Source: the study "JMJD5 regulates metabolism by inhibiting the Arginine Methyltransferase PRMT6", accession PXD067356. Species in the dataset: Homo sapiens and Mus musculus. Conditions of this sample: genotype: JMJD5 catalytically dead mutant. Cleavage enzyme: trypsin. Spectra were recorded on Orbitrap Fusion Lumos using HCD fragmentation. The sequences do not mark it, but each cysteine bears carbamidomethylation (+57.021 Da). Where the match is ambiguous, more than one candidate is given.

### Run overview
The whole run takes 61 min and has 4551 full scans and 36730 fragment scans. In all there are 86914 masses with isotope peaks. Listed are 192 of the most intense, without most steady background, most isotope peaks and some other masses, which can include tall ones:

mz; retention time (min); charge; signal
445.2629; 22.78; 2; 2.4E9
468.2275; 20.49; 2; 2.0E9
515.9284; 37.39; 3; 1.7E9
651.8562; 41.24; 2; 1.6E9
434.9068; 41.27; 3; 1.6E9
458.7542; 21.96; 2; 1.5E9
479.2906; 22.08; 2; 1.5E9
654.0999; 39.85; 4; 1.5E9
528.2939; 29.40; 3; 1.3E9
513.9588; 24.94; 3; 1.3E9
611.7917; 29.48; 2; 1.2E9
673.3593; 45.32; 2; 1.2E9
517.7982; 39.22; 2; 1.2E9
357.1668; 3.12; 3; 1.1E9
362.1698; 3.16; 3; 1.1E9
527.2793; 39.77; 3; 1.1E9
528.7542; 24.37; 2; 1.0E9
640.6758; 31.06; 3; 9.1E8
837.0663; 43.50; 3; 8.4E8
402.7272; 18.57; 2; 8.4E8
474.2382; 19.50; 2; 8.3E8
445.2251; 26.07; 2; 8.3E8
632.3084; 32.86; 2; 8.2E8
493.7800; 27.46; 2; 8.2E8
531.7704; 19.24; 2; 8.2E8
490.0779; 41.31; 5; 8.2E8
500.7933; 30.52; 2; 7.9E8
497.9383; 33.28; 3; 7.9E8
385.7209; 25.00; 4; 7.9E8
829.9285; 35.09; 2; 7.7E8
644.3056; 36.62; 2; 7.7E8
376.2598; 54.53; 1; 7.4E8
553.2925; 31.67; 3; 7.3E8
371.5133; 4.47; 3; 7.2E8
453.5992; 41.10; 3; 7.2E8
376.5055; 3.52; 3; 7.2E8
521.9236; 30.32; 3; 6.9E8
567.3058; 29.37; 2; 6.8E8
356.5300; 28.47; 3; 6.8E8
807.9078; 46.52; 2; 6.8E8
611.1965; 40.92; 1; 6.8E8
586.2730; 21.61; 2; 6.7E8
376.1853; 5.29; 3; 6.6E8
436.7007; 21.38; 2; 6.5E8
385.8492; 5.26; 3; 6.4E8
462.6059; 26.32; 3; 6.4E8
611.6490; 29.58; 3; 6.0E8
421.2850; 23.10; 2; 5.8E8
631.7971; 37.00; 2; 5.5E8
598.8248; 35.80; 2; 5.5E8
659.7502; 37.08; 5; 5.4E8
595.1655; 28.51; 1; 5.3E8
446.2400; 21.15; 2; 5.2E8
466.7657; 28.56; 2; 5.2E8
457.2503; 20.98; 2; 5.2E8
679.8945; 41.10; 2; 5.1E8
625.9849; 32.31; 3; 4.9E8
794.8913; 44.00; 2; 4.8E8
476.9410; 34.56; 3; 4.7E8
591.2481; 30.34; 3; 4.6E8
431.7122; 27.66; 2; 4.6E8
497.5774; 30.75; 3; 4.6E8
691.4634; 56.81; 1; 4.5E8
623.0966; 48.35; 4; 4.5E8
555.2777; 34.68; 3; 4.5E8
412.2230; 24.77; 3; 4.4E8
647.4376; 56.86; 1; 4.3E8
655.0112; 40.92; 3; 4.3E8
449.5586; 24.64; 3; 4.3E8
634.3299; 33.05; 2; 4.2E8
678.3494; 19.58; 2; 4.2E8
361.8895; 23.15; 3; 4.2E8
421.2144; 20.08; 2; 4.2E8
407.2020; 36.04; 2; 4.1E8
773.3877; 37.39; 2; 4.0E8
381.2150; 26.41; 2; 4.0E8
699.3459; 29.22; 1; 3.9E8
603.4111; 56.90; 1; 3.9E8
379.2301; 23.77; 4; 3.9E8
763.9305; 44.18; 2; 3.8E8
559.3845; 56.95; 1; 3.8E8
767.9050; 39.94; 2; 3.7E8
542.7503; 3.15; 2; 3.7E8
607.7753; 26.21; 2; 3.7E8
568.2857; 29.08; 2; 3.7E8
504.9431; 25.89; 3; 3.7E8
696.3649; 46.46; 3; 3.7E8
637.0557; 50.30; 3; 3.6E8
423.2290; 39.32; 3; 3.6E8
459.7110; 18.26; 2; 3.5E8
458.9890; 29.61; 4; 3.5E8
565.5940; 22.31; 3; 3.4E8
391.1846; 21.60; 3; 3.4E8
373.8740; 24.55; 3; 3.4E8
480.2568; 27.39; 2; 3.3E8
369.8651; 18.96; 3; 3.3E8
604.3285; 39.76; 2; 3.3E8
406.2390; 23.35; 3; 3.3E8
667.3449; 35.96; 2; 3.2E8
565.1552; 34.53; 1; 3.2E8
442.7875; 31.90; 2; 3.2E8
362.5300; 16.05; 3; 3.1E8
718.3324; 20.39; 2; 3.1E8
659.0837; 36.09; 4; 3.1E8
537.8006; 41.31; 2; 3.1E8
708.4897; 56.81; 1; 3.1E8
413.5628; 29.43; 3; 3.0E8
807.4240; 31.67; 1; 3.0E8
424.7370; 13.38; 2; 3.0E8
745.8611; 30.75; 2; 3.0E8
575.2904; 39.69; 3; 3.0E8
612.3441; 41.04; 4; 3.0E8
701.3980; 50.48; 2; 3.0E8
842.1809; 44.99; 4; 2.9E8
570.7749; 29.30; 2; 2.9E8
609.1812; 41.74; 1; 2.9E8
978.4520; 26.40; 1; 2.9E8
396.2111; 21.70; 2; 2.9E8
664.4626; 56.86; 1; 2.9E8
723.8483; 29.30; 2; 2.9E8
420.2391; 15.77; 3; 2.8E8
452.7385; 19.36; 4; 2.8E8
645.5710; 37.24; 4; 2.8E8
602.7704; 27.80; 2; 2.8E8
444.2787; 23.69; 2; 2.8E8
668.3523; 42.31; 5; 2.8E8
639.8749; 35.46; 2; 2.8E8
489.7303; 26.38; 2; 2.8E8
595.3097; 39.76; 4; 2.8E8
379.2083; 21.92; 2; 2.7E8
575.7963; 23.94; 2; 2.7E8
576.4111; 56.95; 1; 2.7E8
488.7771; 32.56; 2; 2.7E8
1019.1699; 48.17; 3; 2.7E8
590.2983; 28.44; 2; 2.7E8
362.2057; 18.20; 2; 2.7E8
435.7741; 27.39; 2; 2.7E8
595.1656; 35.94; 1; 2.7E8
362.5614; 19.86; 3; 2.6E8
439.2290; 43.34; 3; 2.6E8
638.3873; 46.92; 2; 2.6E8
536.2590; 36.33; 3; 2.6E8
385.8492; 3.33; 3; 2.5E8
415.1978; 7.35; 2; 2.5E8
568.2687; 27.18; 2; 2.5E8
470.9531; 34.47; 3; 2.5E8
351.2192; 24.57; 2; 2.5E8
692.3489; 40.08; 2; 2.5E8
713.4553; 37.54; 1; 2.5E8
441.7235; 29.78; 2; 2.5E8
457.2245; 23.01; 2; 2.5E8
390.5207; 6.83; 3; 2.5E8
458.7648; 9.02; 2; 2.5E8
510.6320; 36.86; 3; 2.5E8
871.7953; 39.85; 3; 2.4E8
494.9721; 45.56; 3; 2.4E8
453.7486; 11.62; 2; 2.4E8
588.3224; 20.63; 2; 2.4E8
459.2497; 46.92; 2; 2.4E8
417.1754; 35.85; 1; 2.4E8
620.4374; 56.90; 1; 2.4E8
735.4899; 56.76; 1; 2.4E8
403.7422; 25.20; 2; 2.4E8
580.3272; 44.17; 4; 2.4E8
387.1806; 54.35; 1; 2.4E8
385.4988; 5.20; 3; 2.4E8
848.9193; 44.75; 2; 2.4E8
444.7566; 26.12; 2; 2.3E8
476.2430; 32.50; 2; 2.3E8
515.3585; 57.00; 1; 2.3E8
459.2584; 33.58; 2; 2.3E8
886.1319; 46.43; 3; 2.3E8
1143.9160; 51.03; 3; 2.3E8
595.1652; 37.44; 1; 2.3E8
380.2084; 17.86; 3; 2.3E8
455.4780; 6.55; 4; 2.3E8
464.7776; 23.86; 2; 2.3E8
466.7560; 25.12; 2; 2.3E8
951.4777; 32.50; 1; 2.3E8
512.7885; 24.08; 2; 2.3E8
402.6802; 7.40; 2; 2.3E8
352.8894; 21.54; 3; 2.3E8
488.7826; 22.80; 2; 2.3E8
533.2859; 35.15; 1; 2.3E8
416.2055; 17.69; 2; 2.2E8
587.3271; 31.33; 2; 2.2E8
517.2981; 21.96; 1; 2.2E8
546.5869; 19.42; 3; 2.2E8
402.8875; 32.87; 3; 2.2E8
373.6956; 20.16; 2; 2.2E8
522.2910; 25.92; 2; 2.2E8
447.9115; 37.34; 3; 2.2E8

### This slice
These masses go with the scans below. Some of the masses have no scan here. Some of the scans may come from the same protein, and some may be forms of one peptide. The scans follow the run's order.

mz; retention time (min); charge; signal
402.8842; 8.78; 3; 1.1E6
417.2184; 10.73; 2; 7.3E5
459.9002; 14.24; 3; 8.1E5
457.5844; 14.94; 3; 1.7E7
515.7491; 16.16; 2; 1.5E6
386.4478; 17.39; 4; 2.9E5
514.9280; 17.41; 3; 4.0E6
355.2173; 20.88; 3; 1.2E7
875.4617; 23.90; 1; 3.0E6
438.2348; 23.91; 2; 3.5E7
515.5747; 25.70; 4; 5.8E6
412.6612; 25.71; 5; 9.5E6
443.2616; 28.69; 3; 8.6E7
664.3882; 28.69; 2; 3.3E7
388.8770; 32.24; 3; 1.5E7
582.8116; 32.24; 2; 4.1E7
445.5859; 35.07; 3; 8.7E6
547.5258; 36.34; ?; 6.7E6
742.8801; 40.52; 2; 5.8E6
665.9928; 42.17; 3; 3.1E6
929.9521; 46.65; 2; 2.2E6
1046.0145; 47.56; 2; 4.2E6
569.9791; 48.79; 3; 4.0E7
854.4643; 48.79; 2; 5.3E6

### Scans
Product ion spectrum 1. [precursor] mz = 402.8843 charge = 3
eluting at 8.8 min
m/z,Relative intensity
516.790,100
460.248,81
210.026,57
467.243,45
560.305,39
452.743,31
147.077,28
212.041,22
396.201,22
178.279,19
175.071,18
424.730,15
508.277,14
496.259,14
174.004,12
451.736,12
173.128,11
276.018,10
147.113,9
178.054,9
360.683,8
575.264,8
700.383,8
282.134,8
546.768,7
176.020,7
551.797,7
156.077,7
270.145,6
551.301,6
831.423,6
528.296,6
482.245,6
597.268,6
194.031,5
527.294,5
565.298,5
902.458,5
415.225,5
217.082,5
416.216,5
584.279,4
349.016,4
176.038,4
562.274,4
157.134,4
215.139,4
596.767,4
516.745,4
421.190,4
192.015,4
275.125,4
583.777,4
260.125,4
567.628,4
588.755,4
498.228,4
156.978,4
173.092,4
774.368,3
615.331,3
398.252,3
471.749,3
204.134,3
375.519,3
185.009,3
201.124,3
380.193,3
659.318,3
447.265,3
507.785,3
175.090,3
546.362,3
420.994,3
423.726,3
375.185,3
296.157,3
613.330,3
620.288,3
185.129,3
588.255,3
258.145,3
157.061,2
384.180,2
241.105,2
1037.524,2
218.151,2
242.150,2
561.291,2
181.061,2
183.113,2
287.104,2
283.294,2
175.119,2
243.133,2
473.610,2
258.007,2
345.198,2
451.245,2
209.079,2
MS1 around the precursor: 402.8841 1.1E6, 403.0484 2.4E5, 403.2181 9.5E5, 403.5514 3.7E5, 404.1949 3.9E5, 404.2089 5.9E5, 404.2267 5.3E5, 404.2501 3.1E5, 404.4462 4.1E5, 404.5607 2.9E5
Ranking:
1. SSLAMNRSRGK (near certain)
Source protein: Structural maintenance of chromosomes protein 4 (SMC4, Q9NTJ3)
Annotation: a2 147.077 | y1 147.113 | b2-H2O 157.061 | int LA-CO 157.134 | int SL-CO 173.128 | b2 175.071 | int SL-H2O 183.113 | int LA 185.129 | int SL 201.124 | y2 204.134 | b3-H2O 270.145 | y7-NH3++ 416.216 | y7++ 424.730 | y4 447.265 | y8-H2O++ 451.245 | y8-NH3++ 451.736 | y8++ 460.248 | y9-H2O++ 507.785 | y9-NH3++ 508.277 | y9++ 516.790 | y10-H2O++ 551.301 | y10-NH3++ 551.797 | y10++ 560.305 | y6-NH3 700.383 | y7-NH3 831.423 | y8-NH3 902.458

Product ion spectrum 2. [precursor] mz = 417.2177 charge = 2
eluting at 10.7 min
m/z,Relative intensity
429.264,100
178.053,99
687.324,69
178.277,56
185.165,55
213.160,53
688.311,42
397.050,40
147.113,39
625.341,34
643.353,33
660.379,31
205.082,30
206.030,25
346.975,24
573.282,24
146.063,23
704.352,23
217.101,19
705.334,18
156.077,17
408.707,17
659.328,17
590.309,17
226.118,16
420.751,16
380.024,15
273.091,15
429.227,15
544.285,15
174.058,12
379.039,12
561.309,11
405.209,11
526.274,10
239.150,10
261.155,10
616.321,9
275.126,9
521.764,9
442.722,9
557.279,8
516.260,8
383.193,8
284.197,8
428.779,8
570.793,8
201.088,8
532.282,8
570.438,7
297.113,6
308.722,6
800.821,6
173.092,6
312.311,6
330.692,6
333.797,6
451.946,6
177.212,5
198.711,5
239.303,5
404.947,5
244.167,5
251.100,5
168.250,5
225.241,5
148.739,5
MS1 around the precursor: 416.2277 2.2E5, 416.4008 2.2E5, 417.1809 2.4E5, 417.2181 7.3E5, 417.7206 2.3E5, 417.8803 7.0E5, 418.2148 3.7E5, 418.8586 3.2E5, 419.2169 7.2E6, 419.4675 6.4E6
Ranking:
1. (+42.01)-MVRSGNK (near certain)
Source protein: X-ray repair cross-complementing protein 5 (XRCC5, P13010)
Annotation: a1 146.063 | y1 147.113 | b1 174.058 | y2 261.155 | y6++ 330.692 | y4 405.209 | p-NH3++ 408.707 | b3 429.227 | b4 516.260 | y5-NH3 544.285 | y5 561.309 | b5 573.282 | y6-NH3 643.353 | a6 659.328 | y6 660.379 | b6 687.324

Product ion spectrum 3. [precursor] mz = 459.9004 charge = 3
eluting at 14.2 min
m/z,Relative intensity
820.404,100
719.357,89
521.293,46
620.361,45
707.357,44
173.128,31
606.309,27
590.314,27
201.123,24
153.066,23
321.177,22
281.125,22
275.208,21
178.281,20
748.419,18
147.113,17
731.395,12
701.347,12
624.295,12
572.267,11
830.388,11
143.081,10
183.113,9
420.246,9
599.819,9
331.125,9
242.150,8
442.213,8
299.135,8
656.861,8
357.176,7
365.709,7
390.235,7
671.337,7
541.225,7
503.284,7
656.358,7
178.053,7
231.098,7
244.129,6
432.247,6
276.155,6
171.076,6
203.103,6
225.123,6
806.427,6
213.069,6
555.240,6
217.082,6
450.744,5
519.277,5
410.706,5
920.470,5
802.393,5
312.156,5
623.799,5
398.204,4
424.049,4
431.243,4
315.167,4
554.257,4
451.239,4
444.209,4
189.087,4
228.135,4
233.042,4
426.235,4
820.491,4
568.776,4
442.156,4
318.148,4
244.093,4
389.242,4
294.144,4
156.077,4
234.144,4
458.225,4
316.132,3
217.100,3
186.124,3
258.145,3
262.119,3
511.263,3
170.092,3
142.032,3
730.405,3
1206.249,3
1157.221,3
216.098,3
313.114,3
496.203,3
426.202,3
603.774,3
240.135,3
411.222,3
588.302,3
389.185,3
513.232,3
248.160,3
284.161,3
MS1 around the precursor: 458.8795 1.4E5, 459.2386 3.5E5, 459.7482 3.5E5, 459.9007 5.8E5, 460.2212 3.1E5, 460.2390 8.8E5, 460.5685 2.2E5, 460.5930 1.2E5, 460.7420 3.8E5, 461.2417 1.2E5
Ranking:
1. IQDTNVTSEDKK (near certain)
Source protein: HAUS augmin-like complex subunit 4 (HAUS4, Q9H6D7)
Annotation: y1 147.113 | b2-NH3 225.123 | b2 242.150 | y2 275.208 | int DTN-H2O 313.114 | int TNV 315.167 | int DTN 331.125 | b3 357.176 | y3 390.235 | b4 458.225 | y9++ 511.263 | y4 519.277 | b5-H2O 554.257 | b5-NH3 555.240 | y10++ 568.776 | b5 572.267 | y5-H2O 588.302 | y5 606.309 | y11-H2O++ 623.799 | y11-NH3++ 624.295 | b6 671.337 | y6 707.357 | y7 806.427 | y8 920.470

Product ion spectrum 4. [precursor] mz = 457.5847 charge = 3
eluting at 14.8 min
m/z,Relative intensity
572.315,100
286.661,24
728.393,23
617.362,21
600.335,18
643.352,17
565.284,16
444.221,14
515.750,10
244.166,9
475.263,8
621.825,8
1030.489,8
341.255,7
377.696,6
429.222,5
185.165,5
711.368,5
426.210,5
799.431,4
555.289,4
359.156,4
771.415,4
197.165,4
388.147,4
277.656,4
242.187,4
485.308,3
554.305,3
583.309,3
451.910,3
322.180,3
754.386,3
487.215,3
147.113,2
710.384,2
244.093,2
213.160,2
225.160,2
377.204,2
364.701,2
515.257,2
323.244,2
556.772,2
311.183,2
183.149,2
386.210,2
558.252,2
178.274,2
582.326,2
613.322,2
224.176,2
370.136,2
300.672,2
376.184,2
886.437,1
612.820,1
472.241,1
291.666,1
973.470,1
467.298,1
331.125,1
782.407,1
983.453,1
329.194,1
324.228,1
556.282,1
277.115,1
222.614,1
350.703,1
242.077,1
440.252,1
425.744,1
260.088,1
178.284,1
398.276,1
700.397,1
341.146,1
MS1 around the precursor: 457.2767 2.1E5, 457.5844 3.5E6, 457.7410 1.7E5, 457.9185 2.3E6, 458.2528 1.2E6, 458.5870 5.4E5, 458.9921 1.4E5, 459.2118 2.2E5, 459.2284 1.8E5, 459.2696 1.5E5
Ranking:
1. KLVGSDQAPGRDK (near certain)
Source protein: Rab-like protein 6 (RABL6, Q3YEC7)
Annotation: y1 147.113 | int LV-CO 185.165 | int LV 213.160 | b2-H2O 224.176 | b2-NH3 225.160 | int GSD-H2O 242.077 | b2 242.187 | int DQ 244.093 | int GSD 260.088 | y5-H2O++ 277.656 | y5++ 286.661 | b6-H2O++ 291.666 | b6++ 300.672 | int PGR 311.183 | y6++ 322.180 | b3-H2O 323.244 | b3-NH3 324.228 | int SDQ 331.125 | b3 341.255 | int VGSD 359.156 | b7++ 364.701 | y7-H2O++ 377.204 | y7-NH3++ 377.696 | y7++ 386.210 | int GSDQ 388.147 | b4 398.276 | int PGRD 426.210 | p-NH3+++ 451.910 | b5-H2O 467.298 | y4 475.263 | b5 485.308 | y10++ 515.750 | y5-H2O 554.305 | y5-NH3 555.289 | y11-H2O++ 556.282 | y11-NH3++ 556.772 | y11++ 565.284 | y5 572.315 | b6-H2O 582.326 | b6-NH3 583.309 | b6 600.335 | b12++ 612.820 | b12++ isotope 613.322 | y12++ 621.825 | y6 643.352 | a7 700.397 | b7-H2O 710.384 | b7-NH3 711.368 | b7 728.393 | y7-NH3 754.386 | y7 771.415 | b8-NH3 782.407 | b8 799.431 | y8 886.437 | y9 973.470 | y10 1030.489

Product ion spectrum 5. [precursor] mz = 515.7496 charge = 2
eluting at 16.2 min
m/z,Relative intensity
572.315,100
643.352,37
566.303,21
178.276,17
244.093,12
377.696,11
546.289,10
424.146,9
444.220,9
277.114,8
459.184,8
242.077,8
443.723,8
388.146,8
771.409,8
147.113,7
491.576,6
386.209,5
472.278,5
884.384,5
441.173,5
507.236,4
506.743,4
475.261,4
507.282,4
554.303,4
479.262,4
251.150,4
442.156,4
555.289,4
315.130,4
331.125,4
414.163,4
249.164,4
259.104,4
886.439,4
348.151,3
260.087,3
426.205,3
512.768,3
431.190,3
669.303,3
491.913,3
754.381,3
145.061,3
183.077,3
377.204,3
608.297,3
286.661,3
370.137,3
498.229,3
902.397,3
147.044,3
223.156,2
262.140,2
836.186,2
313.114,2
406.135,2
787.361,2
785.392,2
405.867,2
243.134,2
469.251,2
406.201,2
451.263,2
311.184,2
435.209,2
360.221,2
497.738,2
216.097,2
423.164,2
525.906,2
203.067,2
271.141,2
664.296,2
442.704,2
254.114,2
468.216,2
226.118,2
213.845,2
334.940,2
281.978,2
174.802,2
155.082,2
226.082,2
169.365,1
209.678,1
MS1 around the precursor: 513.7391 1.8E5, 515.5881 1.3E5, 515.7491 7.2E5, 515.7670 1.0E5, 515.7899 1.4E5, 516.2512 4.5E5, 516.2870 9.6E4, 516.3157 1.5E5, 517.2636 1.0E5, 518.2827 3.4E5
Against scan 4, the neutral mass is about 340.25 Da lighter. Shared peaks include that scan's y1, y4, y5, y5++, y6, y7, y7++ and y8. Shifted by that mass: that scan's b5 to 145.061 (b2 here), b6 to 260.087 (b3 here), b7 to 388.146 (b4 here), b8 to 459.184 (b5 here).
Ranking:
1. GSDQAPGRDK (near certain)
Source protein: Rab-like protein 6 (RABL6, Q3YEC7)
Annotation: b2 145.061 | y1 147.113 | int PG 155.082 | int SD 203.067 | int DQ-CO 216.097 | int APG 226.118 | b3-H2O 242.077 | int DQ 244.093 | b3 260.087 | y2 262.140 | y5++ 286.661 | int PGR 311.184 | int SDQ-H2O 313.114 | int DQA 315.130 | int SDQ 331.125 | b4-H2O 370.137 | y7-H2O++ 377.204 | y7-NH3++ 377.696 | y7++ 386.209 | b4 388.146 | a5 431.190 | y8-NH3++ 435.209 | b5-H2O 441.173 | b5-NH3 442.156 | y8++ 443.723 | b5 459.184 | y4 475.261 | p-H2O++ 506.743 | p-NH3++ 507.236 | y5-H2O 554.303 | y5-NH3 555.289 | y5 572.315 | y6 643.352 | y7-NH3 754.381 | y7 771.409 | b9 884.384 | y8 886.439

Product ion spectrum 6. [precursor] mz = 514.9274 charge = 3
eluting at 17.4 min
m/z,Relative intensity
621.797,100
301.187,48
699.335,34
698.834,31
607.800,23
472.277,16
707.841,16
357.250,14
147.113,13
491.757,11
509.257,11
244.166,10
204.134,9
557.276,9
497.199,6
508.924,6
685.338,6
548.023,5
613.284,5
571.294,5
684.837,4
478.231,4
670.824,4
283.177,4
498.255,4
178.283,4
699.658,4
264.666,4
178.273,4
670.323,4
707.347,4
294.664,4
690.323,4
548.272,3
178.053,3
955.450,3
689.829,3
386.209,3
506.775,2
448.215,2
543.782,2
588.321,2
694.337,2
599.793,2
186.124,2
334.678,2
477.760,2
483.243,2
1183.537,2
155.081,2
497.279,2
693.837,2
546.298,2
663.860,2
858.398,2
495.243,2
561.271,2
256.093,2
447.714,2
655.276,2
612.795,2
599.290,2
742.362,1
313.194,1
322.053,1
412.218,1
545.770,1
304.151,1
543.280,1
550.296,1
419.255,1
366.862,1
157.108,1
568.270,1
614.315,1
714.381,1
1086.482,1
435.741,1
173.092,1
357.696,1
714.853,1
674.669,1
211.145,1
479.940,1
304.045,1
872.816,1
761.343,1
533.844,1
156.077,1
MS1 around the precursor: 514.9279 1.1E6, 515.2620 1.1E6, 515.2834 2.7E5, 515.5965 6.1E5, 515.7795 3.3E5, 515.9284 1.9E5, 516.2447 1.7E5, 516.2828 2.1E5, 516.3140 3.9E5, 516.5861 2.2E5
Ranking:
1. RSSTRPPAEMEPGK (near certain)
Source protein: Rab-like protein 6 (RABL6, Q3YEC7)
Annotation: y1 147.113 | int PG 155.081 | y2-H2O 186.124 | y2 204.134 | y3-H2O 283.177 | b5++ 294.664 | y3 301.187 | b6-NH3++ 334.678 | y4-H2O 412.218 | y9++ 478.231 | b9-NH3++ 483.243 | b9++ 491.757 | p-H2O+++ 508.924 | p-NH3+++ 509.257 | b10-H2O++ 548.272 | b10++ 557.276 | y5 561.271 | b5-NH3 571.294 | b5 588.321 | b11-H2O++ 612.795 | b11-NH3++ 613.284 | b11++ 621.797 | int PPAEME 655.276 | b12++ 670.323 | b12++ isotope 670.824 | y13-H2O++ 684.837 | y13-H2O++ isotope 685.338 | b13-H2O++ 689.829 | y13++ 693.837 | y13++ isotope 694.337 | b13++ 698.834 | b13++ isotope 699.335 | y7 761.343 | y8 858.398 | y9 955.450

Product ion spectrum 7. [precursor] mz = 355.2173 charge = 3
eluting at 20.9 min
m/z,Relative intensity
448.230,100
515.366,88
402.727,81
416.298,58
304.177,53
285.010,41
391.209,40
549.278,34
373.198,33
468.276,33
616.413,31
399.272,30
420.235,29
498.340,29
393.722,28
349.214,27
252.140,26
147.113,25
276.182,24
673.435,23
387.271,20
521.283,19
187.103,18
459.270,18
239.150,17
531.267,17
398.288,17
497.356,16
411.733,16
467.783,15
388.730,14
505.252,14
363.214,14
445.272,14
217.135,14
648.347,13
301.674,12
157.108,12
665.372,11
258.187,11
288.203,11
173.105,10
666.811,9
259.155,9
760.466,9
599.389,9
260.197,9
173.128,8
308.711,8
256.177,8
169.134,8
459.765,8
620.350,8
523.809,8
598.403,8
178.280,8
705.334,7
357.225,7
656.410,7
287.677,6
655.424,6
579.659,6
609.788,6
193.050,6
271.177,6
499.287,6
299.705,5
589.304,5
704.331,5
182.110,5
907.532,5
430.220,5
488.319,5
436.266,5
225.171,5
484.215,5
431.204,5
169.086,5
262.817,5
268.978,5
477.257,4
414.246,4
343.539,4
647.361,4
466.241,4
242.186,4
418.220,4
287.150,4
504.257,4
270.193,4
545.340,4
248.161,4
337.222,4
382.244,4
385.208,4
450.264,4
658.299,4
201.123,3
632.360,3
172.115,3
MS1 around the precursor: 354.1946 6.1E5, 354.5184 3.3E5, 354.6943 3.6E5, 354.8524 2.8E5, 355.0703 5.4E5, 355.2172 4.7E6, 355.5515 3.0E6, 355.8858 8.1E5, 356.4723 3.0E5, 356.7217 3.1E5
Ranking:
1. RFSGTVRLK (near certain)
Source protein: Large ribosomal subunit protein uL1 (RPL10A, P62906)
Annotation: y1 147.113 | int TV-CO 173.128 | b3-H2O++ 187.103 | int TV 201.123 | y2-H2O 242.186 | int VR 256.177 | y4++ 258.187 | y2 260.197 | int RL 270.193 | a2 276.182 | b2-NH3 287.150 | y5-H2O++ 299.705 | b2 304.177 | y5++ 308.711 | y6++ 337.222 | p-H2O+++ 349.214 | int TVR 357.225 | a3 363.214 | b3-H2O 373.198 | b3 391.209 | b7-H2O++ 393.722 | y3-H2O 398.288 | y3-NH3 399.272 | b7++ 402.727 | int GTVR 414.246 | y3 416.298 | a4 420.235 | b4-H2O 430.220 | b4-NH3 431.204 | b4 448.230 | b8-H2O++ 450.264 | b8++ 459.270 | y4-H2O 497.356 | y4-NH3 498.340 | y4 515.366 | a5 521.283 | b5-H2O 531.267 | b5 549.278 | y5-H2O 598.403 | y5-NH3 599.389 | y5 616.413 | a6 620.350 | b6 648.347 | y6-H2O 655.424 | y6-NH3 656.410 | y6 673.435 | y7 760.466 | y8 907.532

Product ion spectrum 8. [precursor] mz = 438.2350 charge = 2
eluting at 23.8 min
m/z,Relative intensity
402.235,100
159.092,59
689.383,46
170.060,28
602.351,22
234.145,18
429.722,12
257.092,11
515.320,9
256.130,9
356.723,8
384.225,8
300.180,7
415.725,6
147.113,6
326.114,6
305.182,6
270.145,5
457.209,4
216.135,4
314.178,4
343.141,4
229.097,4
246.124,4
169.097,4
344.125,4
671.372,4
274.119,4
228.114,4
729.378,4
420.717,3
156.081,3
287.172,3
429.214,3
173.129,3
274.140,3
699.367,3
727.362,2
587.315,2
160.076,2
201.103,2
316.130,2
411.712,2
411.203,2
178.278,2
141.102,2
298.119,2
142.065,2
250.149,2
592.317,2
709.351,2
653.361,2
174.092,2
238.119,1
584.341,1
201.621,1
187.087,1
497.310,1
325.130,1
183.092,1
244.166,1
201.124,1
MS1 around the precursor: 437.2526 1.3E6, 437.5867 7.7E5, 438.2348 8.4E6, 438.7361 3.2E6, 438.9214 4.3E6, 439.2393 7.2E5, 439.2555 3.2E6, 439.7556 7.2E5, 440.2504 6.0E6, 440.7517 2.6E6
Ranking:
1. WSSIPASK (near certain)
Source protein: Rab-like protein 6 (RABL6, Q3YEC7)
Annotation: int PA-CO 141.102 | y1 147.113 | immonium W 159.092 | int PA 169.097 | int SI-CO 173.129 | int SI 201.124 | y4++ 201.621 | y2-H2O 216.135 | y2 234.145 | int PAS-H2O 238.119 | a2 246.124 | int PAS 256.130 | b2 274.119 | y3-H2O 287.172 | y3 305.182 | b3-H2O 343.141 | y4-H2O 384.225 | y4 402.235 | p-NH3++ 429.722 | y5-H2O 497.310 | y5 515.320 | y6-H2O 584.341 | y6 602.351 | y7-H2O 671.372 | y7 689.383

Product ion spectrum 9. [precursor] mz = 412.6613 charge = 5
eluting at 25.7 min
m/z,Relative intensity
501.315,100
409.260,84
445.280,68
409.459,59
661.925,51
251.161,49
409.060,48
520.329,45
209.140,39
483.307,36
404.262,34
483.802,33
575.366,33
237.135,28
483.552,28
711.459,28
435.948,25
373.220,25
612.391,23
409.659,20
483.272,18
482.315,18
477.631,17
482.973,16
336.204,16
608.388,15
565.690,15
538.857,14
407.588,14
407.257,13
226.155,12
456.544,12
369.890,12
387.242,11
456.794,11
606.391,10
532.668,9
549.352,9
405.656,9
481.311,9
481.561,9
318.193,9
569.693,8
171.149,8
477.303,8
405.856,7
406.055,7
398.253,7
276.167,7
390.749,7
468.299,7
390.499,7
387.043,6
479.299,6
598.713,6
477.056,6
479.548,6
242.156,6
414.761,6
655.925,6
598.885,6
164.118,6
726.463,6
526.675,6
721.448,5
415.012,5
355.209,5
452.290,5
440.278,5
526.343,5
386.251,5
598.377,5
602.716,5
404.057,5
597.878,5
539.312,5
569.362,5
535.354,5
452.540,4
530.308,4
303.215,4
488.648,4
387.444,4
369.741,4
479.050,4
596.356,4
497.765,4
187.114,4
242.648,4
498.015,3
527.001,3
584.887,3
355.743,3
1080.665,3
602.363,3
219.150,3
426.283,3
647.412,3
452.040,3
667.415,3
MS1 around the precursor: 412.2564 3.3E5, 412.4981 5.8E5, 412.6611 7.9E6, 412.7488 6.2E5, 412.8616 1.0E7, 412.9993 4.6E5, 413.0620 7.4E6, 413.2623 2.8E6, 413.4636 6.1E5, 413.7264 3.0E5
Ranking:
1. HVVFIAQRRILPKPTRK (near certain)
Source protein: Small ribosomal subunit protein eS7 (RPS7, P62081)
Annotation: a2 209.140 | int PK 226.155 | b2 237.135 | y4-H2O++ 242.156 | y4-NH3++ 242.648 | y4++ 251.161 | y2 303.215 | b3-H2O 318.193 | b3 336.204 | int PTR 355.209 | b9+++ 369.890 | y3-H2O 386.251 | y3 404.262 | b10+++ 407.588 | p-H2O^5 409.060 | p-NH3^5 409.260 | p-NH3^5 isotope 409.459 | p-NH3^5 2nd isotope 409.659 | b11+++ 445.280 | b12+++ 477.631 | b4 483.272 | y4-H2O 483.307 | y12+++ 488.648 | y4 501.315 | b13+++ 520.329 | y13+++ 526.343 | y13+++ isotope 526.675 | y14+++ 575.366 | b5 596.356 | b10-NH3++ 602.363 | y15+++ 608.388 | b11++ 667.415 | y6 726.463

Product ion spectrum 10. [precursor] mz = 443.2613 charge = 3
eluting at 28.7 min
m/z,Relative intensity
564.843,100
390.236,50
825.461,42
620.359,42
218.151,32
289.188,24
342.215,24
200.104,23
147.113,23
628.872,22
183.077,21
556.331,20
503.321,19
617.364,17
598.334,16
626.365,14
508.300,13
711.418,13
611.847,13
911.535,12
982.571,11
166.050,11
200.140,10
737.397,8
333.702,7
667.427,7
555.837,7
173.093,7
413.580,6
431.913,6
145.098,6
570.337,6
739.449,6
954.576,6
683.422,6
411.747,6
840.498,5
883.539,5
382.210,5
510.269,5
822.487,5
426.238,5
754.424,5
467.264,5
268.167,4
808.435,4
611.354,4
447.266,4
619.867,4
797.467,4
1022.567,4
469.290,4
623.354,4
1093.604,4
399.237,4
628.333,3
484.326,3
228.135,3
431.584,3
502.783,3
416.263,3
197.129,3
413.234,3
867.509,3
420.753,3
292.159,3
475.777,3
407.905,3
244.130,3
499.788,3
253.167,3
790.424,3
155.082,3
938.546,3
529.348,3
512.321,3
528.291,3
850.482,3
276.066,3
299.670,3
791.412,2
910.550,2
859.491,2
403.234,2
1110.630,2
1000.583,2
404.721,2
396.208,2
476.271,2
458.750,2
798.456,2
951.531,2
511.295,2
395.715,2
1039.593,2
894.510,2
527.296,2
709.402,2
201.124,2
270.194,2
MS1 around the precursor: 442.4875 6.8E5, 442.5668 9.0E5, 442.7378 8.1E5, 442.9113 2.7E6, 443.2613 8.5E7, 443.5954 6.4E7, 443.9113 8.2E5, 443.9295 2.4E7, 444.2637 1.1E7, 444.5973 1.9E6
Ranking:
1. AQLRELNITAAK (near certain)
Source protein: Small ribosomal subunit protein eS7 (RPS7, P62081)
Annotation: y3++ 145.098 | y1 147.113 | int TA-H2O 155.082 | int TA 173.093 | b2-NH3 183.077 | b2 200.104 | y2-H2O 200.140 | y2-NH3 201.124 | y2 218.151 | int LN 228.135 | int TAA 244.130 | int LR 270.194 | y3 289.188 | b5++ 299.670 | y4 390.236 | int LRE 399.237 | b7-NH3++ 404.721 | b7++ 413.234 | b4 469.290 | y9-NH3++ 499.788 | y5 503.321 | y9++ 508.300 | b9-H2O++ 511.295 | int LREL 512.321 | int QLRE 527.296 | y10-H2O++ 555.837 | y10-NH3++ 556.331 | y10++ 564.843 | a5 570.337 | b5 598.334 | y6 617.364 | y11-H2O++ 619.867 | y11-NH3++ 620.359 | y11++ 628.872 | a6 683.422 | b6 711.418 | a7 797.467 | b7-NH3 808.435 | b7 825.461 | y8 859.491 | a8 910.550 | b8 938.546 | b9-NH3 1022.567 | b9 1039.593 | b10-NH3 1093.604 | b10 1110.630

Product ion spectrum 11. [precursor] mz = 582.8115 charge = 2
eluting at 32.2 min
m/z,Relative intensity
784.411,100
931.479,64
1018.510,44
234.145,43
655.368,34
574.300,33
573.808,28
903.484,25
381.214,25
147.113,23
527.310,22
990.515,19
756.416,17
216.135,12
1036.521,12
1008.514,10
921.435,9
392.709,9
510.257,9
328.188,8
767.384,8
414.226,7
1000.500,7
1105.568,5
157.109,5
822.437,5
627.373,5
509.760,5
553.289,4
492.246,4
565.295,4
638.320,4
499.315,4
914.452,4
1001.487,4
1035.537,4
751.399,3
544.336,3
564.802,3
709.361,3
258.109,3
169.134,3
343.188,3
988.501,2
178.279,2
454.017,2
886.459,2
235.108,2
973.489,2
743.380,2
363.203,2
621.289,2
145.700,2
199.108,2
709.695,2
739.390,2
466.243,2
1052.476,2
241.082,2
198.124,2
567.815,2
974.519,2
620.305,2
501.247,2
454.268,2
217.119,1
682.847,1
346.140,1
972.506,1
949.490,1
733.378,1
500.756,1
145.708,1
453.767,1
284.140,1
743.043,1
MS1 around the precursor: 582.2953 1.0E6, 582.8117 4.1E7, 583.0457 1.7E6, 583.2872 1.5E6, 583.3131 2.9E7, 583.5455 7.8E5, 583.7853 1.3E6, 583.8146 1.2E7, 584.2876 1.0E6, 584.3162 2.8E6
Ranking:
1. RWALQEFSK (near certain)
Source protein: HAUS augmin-like complex subunit 4 (HAUS4, Q9H6D7)
Annotation: y1 147.113 | y2-H2O 216.135 | y2-NH3 217.119 | y2 234.145 | int FS 235.108 | int QE 258.109 | b5++ 328.188 | b2 343.188 | y3-H2O 363.203 | y3 381.214 | b6++ 392.709 | b3 414.226 | b7++ 466.243 | y4-H2O 492.246 | a4 499.315 | b8-H2O++ 500.756 | b8-NH3++ 501.247 | b8++ 509.760 | y4 510.257 | b4 527.310 | p-H2O++ 573.808 | p-NH3++ 574.300 | y5-H2O 620.305 | y5-NH3 621.289 | a5 627.373 | y5 638.320 | b5 655.368 | y6 751.399 | a6 756.416 | b6-NH3 767.384 | b6 784.411 | y7 822.437 | a7 903.484 | b7-NH3 914.452 | b7 931.479 | y8-H2O 990.515 | b8-H2O 1000.500 | b8-NH3 1001.487 | y8 1008.514 | b8 1018.510

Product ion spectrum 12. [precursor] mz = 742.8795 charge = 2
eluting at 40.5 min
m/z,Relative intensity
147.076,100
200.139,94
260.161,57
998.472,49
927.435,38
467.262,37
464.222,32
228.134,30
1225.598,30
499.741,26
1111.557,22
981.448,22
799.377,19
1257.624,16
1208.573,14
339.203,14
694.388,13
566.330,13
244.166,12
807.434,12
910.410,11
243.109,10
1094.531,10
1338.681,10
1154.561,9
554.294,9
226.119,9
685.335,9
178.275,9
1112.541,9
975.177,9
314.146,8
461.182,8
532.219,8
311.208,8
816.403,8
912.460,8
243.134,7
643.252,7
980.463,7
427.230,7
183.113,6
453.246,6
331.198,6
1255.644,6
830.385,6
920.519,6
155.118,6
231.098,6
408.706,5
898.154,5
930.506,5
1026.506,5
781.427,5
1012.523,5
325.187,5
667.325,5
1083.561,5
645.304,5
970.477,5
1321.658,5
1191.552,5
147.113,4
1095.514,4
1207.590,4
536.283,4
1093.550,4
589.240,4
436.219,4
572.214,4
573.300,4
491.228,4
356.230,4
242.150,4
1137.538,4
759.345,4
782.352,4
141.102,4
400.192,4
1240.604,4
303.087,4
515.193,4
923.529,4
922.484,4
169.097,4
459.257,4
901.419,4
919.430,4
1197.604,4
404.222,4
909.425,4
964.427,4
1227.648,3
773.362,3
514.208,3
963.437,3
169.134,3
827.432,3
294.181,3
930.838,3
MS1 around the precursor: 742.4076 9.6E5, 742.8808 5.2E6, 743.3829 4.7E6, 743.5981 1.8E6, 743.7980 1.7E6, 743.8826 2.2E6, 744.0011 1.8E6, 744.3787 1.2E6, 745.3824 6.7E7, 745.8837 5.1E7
Ranking:
1. NIPAGLQSMNQALQ (near certain)
Source protein: Rab-like protein 6 (RABL6, Q3YEC7)
Annotation: int PA-CO 141.102 | y1 147.076 | int PA 169.097 | a2 200.139 | int PAG 226.119 | b2 228.134 | y2-H2O 242.150 | int NQ 243.109 | y2-NH3 243.134 | y2 260.161 | int NQA 314.146 | b3 325.187 | y3 331.198 | int IPAG 339.203 | int NQAL 427.230 | b5-NH3 436.219 | b5 453.246 | y4 459.257 | int QSMN 461.182 | int PAGLQ 467.262 | int PAGLQS 554.294 | b6 566.330 | y5 573.300 | b7 694.388 | y7-H2O 773.362 | b8 781.427 | y8-H2O 901.419 | b9 912.460 | y8 919.430 | b10 1026.506 | b11-NH3 1137.538 | b11 1154.561 | a12 1197.604 | b12-H2O 1207.590 | b12-NH3 1208.573 | b12 1225.598 | y12-NH3 1240.604 | y12 1257.624 | b13-NH3 1321.658 | b13 1338.681

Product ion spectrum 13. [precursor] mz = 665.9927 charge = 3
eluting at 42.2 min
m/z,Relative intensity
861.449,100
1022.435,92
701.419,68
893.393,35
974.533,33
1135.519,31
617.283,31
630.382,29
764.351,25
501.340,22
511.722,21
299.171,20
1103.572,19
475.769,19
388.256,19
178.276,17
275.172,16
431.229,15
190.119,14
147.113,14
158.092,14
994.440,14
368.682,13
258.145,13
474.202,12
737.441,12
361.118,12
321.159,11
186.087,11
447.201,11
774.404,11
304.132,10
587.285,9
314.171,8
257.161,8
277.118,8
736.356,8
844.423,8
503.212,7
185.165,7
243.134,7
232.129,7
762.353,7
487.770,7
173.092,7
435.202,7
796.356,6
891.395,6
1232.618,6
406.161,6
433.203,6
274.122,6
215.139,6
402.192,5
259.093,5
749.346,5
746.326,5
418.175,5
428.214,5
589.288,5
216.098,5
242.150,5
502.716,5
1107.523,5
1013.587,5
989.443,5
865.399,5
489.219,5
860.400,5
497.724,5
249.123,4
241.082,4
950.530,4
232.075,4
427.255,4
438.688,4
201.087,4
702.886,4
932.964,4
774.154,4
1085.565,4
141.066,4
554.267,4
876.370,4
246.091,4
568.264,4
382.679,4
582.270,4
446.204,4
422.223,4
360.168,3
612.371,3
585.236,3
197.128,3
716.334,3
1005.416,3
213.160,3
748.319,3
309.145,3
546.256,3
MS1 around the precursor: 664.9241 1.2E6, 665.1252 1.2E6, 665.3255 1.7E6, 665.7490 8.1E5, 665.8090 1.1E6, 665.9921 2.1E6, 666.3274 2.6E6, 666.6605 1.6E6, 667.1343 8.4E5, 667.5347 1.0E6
Ranking:
1. MNRSQFEELCAELLQK (near certain)
Source protein: Heat shock protein 105 kDa (HSPH1, Q92598)
Annotation: y1 147.113 | int AE-CO 173.092 | int AE 201.087 | int EL-CO 215.139 | int SQ 216.098 | int CA 232.075 | int EE-H2O 241.082 | int LQ 242.150 | int EL 243.134 | b2 246.091 | int FE-CO 249.123 | y2-H2O 257.161 | y2-NH3 258.145 | int EE 259.093 | int LC 274.122 | y2 275.172 | int FE 277.118 | b5++ 309.145 | int AEL 314.171 | int CAE 361.118 | b6++ 382.679 | y3 388.256 | b3 402.192 | int FEE 406.161 | y7-H2O++ 422.223 | int AELL 427.255 | y7++ 431.229 | b7-NH3++ 438.688 | b7++ 447.201 | int ELCA 474.202 | y8++ 487.770 | b4 489.219 | y4 501.340 | b8-H2O++ 502.716 | b8-NH3++ 503.212 | b8++ 511.722 | b9++ 568.264 | a5 589.288 | y5-H2O 612.371 | b5 617.283 | y5 630.382 | y6 701.419 | a6 736.356 | b12++ 748.319 | b6 764.351 | y7-NH3 844.423 | y7 861.449 | a7 865.399 | b7-NH3 876.370 | b7 893.393 | y15++ 932.964 | y8 974.533 | a8 994.440 | b8-NH3 1005.416 | b8 1022.435 | y9-H2O 1085.565 | y9 1103.572 | a9 1107.523 | b9 1135.519 | y10 1232.618

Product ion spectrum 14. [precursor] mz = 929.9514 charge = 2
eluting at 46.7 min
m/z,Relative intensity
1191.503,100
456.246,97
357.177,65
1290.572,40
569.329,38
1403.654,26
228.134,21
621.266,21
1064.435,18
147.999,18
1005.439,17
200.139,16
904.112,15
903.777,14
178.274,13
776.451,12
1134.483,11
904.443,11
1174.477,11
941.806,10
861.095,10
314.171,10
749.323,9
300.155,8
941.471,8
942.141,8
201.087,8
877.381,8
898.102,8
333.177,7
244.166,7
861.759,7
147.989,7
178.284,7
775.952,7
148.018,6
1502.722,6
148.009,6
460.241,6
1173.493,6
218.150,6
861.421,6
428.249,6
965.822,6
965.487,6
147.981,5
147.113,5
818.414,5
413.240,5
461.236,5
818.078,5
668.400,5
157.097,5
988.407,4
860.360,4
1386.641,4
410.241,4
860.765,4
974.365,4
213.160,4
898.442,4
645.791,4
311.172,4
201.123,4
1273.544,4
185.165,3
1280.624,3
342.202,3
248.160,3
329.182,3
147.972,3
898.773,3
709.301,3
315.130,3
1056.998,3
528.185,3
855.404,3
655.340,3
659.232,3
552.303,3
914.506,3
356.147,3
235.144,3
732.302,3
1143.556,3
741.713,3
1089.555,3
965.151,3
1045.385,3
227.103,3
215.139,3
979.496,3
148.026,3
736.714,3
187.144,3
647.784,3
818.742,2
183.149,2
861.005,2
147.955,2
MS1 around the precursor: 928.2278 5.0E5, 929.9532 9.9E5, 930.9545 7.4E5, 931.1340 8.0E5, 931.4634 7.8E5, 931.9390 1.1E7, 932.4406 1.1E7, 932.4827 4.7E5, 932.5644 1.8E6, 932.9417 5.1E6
Ranking:
1. (+43.01)-LAEVLVGEQQQCQDAK (very likely)
Source protein: HAUS augmin-like complex subunit 4 (HAUS4, Q9H6D7)
Annotation: y1 147.113 | b1 157.097 | int VL-CO 185.165 | a2 200.139 | int AE 201.087 | y2-NH3 201.123 | int VL 213.160 | y2 218.150 | b2 228.134 | int AEV 300.155 | int GEQ 315.130 | a3 329.182 | y3 333.177 | int EVL 342.202 | b3 357.177 | int AEVL 413.240 | a4 428.249 | b4 456.246 | y4 461.236 | b5 569.329 | y5 621.266 | y11++ 645.791 | b6 668.400 | y6-NH3 732.302 | y6 749.323 | y7-NH3 860.360 | y7 877.381 | b9-NH3 965.487 | y8-NH3 988.407 | y8 1005.439 | y9 1134.483 | y10-H2O 1173.493 | y10-NH3 1174.477 | y10 1191.503 | y11-NH3 1273.544 | y11 1290.572 | y12-NH3 1386.641 | y12 1403.654 | y13 1502.722

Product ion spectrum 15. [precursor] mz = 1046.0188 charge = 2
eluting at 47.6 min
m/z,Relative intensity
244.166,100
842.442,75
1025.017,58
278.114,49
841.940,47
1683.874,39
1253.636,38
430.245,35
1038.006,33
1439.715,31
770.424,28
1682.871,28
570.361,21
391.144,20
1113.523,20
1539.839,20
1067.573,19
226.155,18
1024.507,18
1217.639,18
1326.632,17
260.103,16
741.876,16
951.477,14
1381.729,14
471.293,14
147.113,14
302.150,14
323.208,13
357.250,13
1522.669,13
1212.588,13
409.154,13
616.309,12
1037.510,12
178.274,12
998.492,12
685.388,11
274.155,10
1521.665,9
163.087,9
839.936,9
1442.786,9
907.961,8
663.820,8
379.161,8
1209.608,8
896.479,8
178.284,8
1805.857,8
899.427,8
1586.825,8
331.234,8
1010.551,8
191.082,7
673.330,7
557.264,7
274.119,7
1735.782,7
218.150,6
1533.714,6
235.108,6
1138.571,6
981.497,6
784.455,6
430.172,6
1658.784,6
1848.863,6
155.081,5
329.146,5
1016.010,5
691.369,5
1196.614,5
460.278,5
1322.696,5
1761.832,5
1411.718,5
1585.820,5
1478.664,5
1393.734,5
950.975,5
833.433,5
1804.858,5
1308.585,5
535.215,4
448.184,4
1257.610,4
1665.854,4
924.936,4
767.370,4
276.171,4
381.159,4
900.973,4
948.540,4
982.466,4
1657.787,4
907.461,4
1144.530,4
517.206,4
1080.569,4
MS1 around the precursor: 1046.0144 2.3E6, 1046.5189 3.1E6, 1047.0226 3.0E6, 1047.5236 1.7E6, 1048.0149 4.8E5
Ranking: not identified

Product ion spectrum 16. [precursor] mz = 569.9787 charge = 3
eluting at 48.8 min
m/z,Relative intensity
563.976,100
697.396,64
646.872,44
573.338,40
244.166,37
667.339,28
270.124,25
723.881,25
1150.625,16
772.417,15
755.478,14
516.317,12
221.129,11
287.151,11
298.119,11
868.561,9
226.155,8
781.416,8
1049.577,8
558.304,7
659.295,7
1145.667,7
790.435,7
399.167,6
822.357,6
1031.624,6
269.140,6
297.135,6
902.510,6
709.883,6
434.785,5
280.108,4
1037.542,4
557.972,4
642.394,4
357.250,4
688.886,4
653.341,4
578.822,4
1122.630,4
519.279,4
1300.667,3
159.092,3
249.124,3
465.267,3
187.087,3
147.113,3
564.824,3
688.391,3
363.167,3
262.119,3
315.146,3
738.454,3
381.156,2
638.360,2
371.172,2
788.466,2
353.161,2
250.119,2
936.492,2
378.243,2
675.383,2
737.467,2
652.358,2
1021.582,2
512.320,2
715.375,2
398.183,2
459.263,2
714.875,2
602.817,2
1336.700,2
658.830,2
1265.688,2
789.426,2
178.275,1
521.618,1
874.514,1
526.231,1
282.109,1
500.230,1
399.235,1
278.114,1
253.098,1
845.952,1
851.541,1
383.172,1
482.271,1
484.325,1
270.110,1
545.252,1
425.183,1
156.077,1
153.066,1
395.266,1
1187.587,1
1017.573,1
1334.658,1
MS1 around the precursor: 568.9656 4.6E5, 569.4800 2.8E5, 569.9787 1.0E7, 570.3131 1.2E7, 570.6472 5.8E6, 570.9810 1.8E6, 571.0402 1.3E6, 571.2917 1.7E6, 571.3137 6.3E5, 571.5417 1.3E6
Ranking:
1. QWTFNYILRELPK (near certain)
Source protein: Rab-like protein 6 (RABL6, Q3YEC7)
Annotation: y1 147.113 | immonium W 159.092 | int TF-CO 221.129 | y2-H2O 226.155 | y2 244.166 | int TF 249.124 | int NY-CO 250.119 | int FN 262.119 | int NY 278.114 | a2 287.151 | b2-H2O 297.135 | b2-NH3 298.119 | b2 315.146 | y3 357.250 | int TFN 363.167 | y6++ 378.243 | b3-H2O 398.183 | b3-NH3 399.167 | int LRE 399.235 | int FNY 425.183 | y7++ 434.785 | y11+++ 465.267 | int ILRE 512.320 | y8++ 516.317 | int TFNY 526.231 | b4-H2O 545.252 | p-H2O+++ 563.976 | y9-NH3++ 564.824 | y9++ 573.338 | b9-H2O++ 602.817 | y10-NH3++ 638.360 | y5 642.394 | y10++ 646.872 | b5-H2O 659.295 | b10-H2O++ 667.339 | y11-H2O++ 688.391 | y11-NH3++ 688.886 | y11++ 697.396 | b11-H2O++ 723.881 | y6-H2O 737.467 | y6-NH3 738.454 | y6 755.478 | b12++ 781.416 | y12++ 790.435 | b6-H2O 822.357 | y7-NH3 851.541 | y7 868.561 | y8 1031.624 | y9 1145.667 | b10-NH3 1334.658

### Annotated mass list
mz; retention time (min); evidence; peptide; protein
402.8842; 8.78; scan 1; SSLAMNRSRGK; SMC4
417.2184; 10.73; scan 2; (+42.01)-MVRSGNK; XRCC5
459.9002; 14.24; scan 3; IQDTNVTSEDKK; HAUS4
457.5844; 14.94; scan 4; KLVGSDQAPGRDK; RABL6
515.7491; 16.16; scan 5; GSDQAPGRDK; RABL6
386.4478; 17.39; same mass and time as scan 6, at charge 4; RSSTRPPAEMEPGK; RABL6
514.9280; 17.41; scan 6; RSSTRPPAEMEPGK; RABL6
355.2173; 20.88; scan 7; RFSGTVRLK; RPL10A
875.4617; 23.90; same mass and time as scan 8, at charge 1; WSSIPASK; RABL6
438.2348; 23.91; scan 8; WSSIPASK; RABL6
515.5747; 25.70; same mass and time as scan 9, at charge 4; HVVFIAQRRILPKPTRK; RPS7
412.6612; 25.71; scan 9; HVVFIAQRRILPKPTRK; RPS7
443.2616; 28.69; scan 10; AQLRELNITAAK; RPS7
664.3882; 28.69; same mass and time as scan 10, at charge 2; AQLRELNITAAK; RPS7
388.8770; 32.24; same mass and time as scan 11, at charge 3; RWALQEFSK; HAUS4
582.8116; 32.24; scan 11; RWALQEFSK; HAUS4
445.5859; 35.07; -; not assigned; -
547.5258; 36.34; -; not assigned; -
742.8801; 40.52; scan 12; NIPAGLQSMNQALQ; RABL6
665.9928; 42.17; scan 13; MNRSQFEELCAELLQK; HSPH1
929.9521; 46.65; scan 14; (+43.01)-LAEVLVGEQQQCQDAK; HAUS4
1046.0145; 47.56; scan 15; not assigned; -
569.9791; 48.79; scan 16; QWTFNYILRELPK; RABL6
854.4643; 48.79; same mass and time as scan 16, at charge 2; QWTFNYILRELPK; RABL6

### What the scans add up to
- Scans 3, 11 and 14: 3 peptides of HAUS augmin-like complex subunit 4 (HAUS4, Q9H6D7). These scans cover residues 99-110, 202-217 and 352-360 of its 363 residues.
- Scans 4, 5, 6, 8, 12 and 16: 6 peptides of Rab-like protein 6 (RABL6, Q3YEC7). These scans cover residues 7-33, 152-164, 498-505 and 533-546 of its 729 residues.
- Scans 9 and 10: 2 peptides of Small ribosomal subunit protein eS7 (RPS7, P62081). These scans cover residues 38-49 and 91-107 of its 194 residues.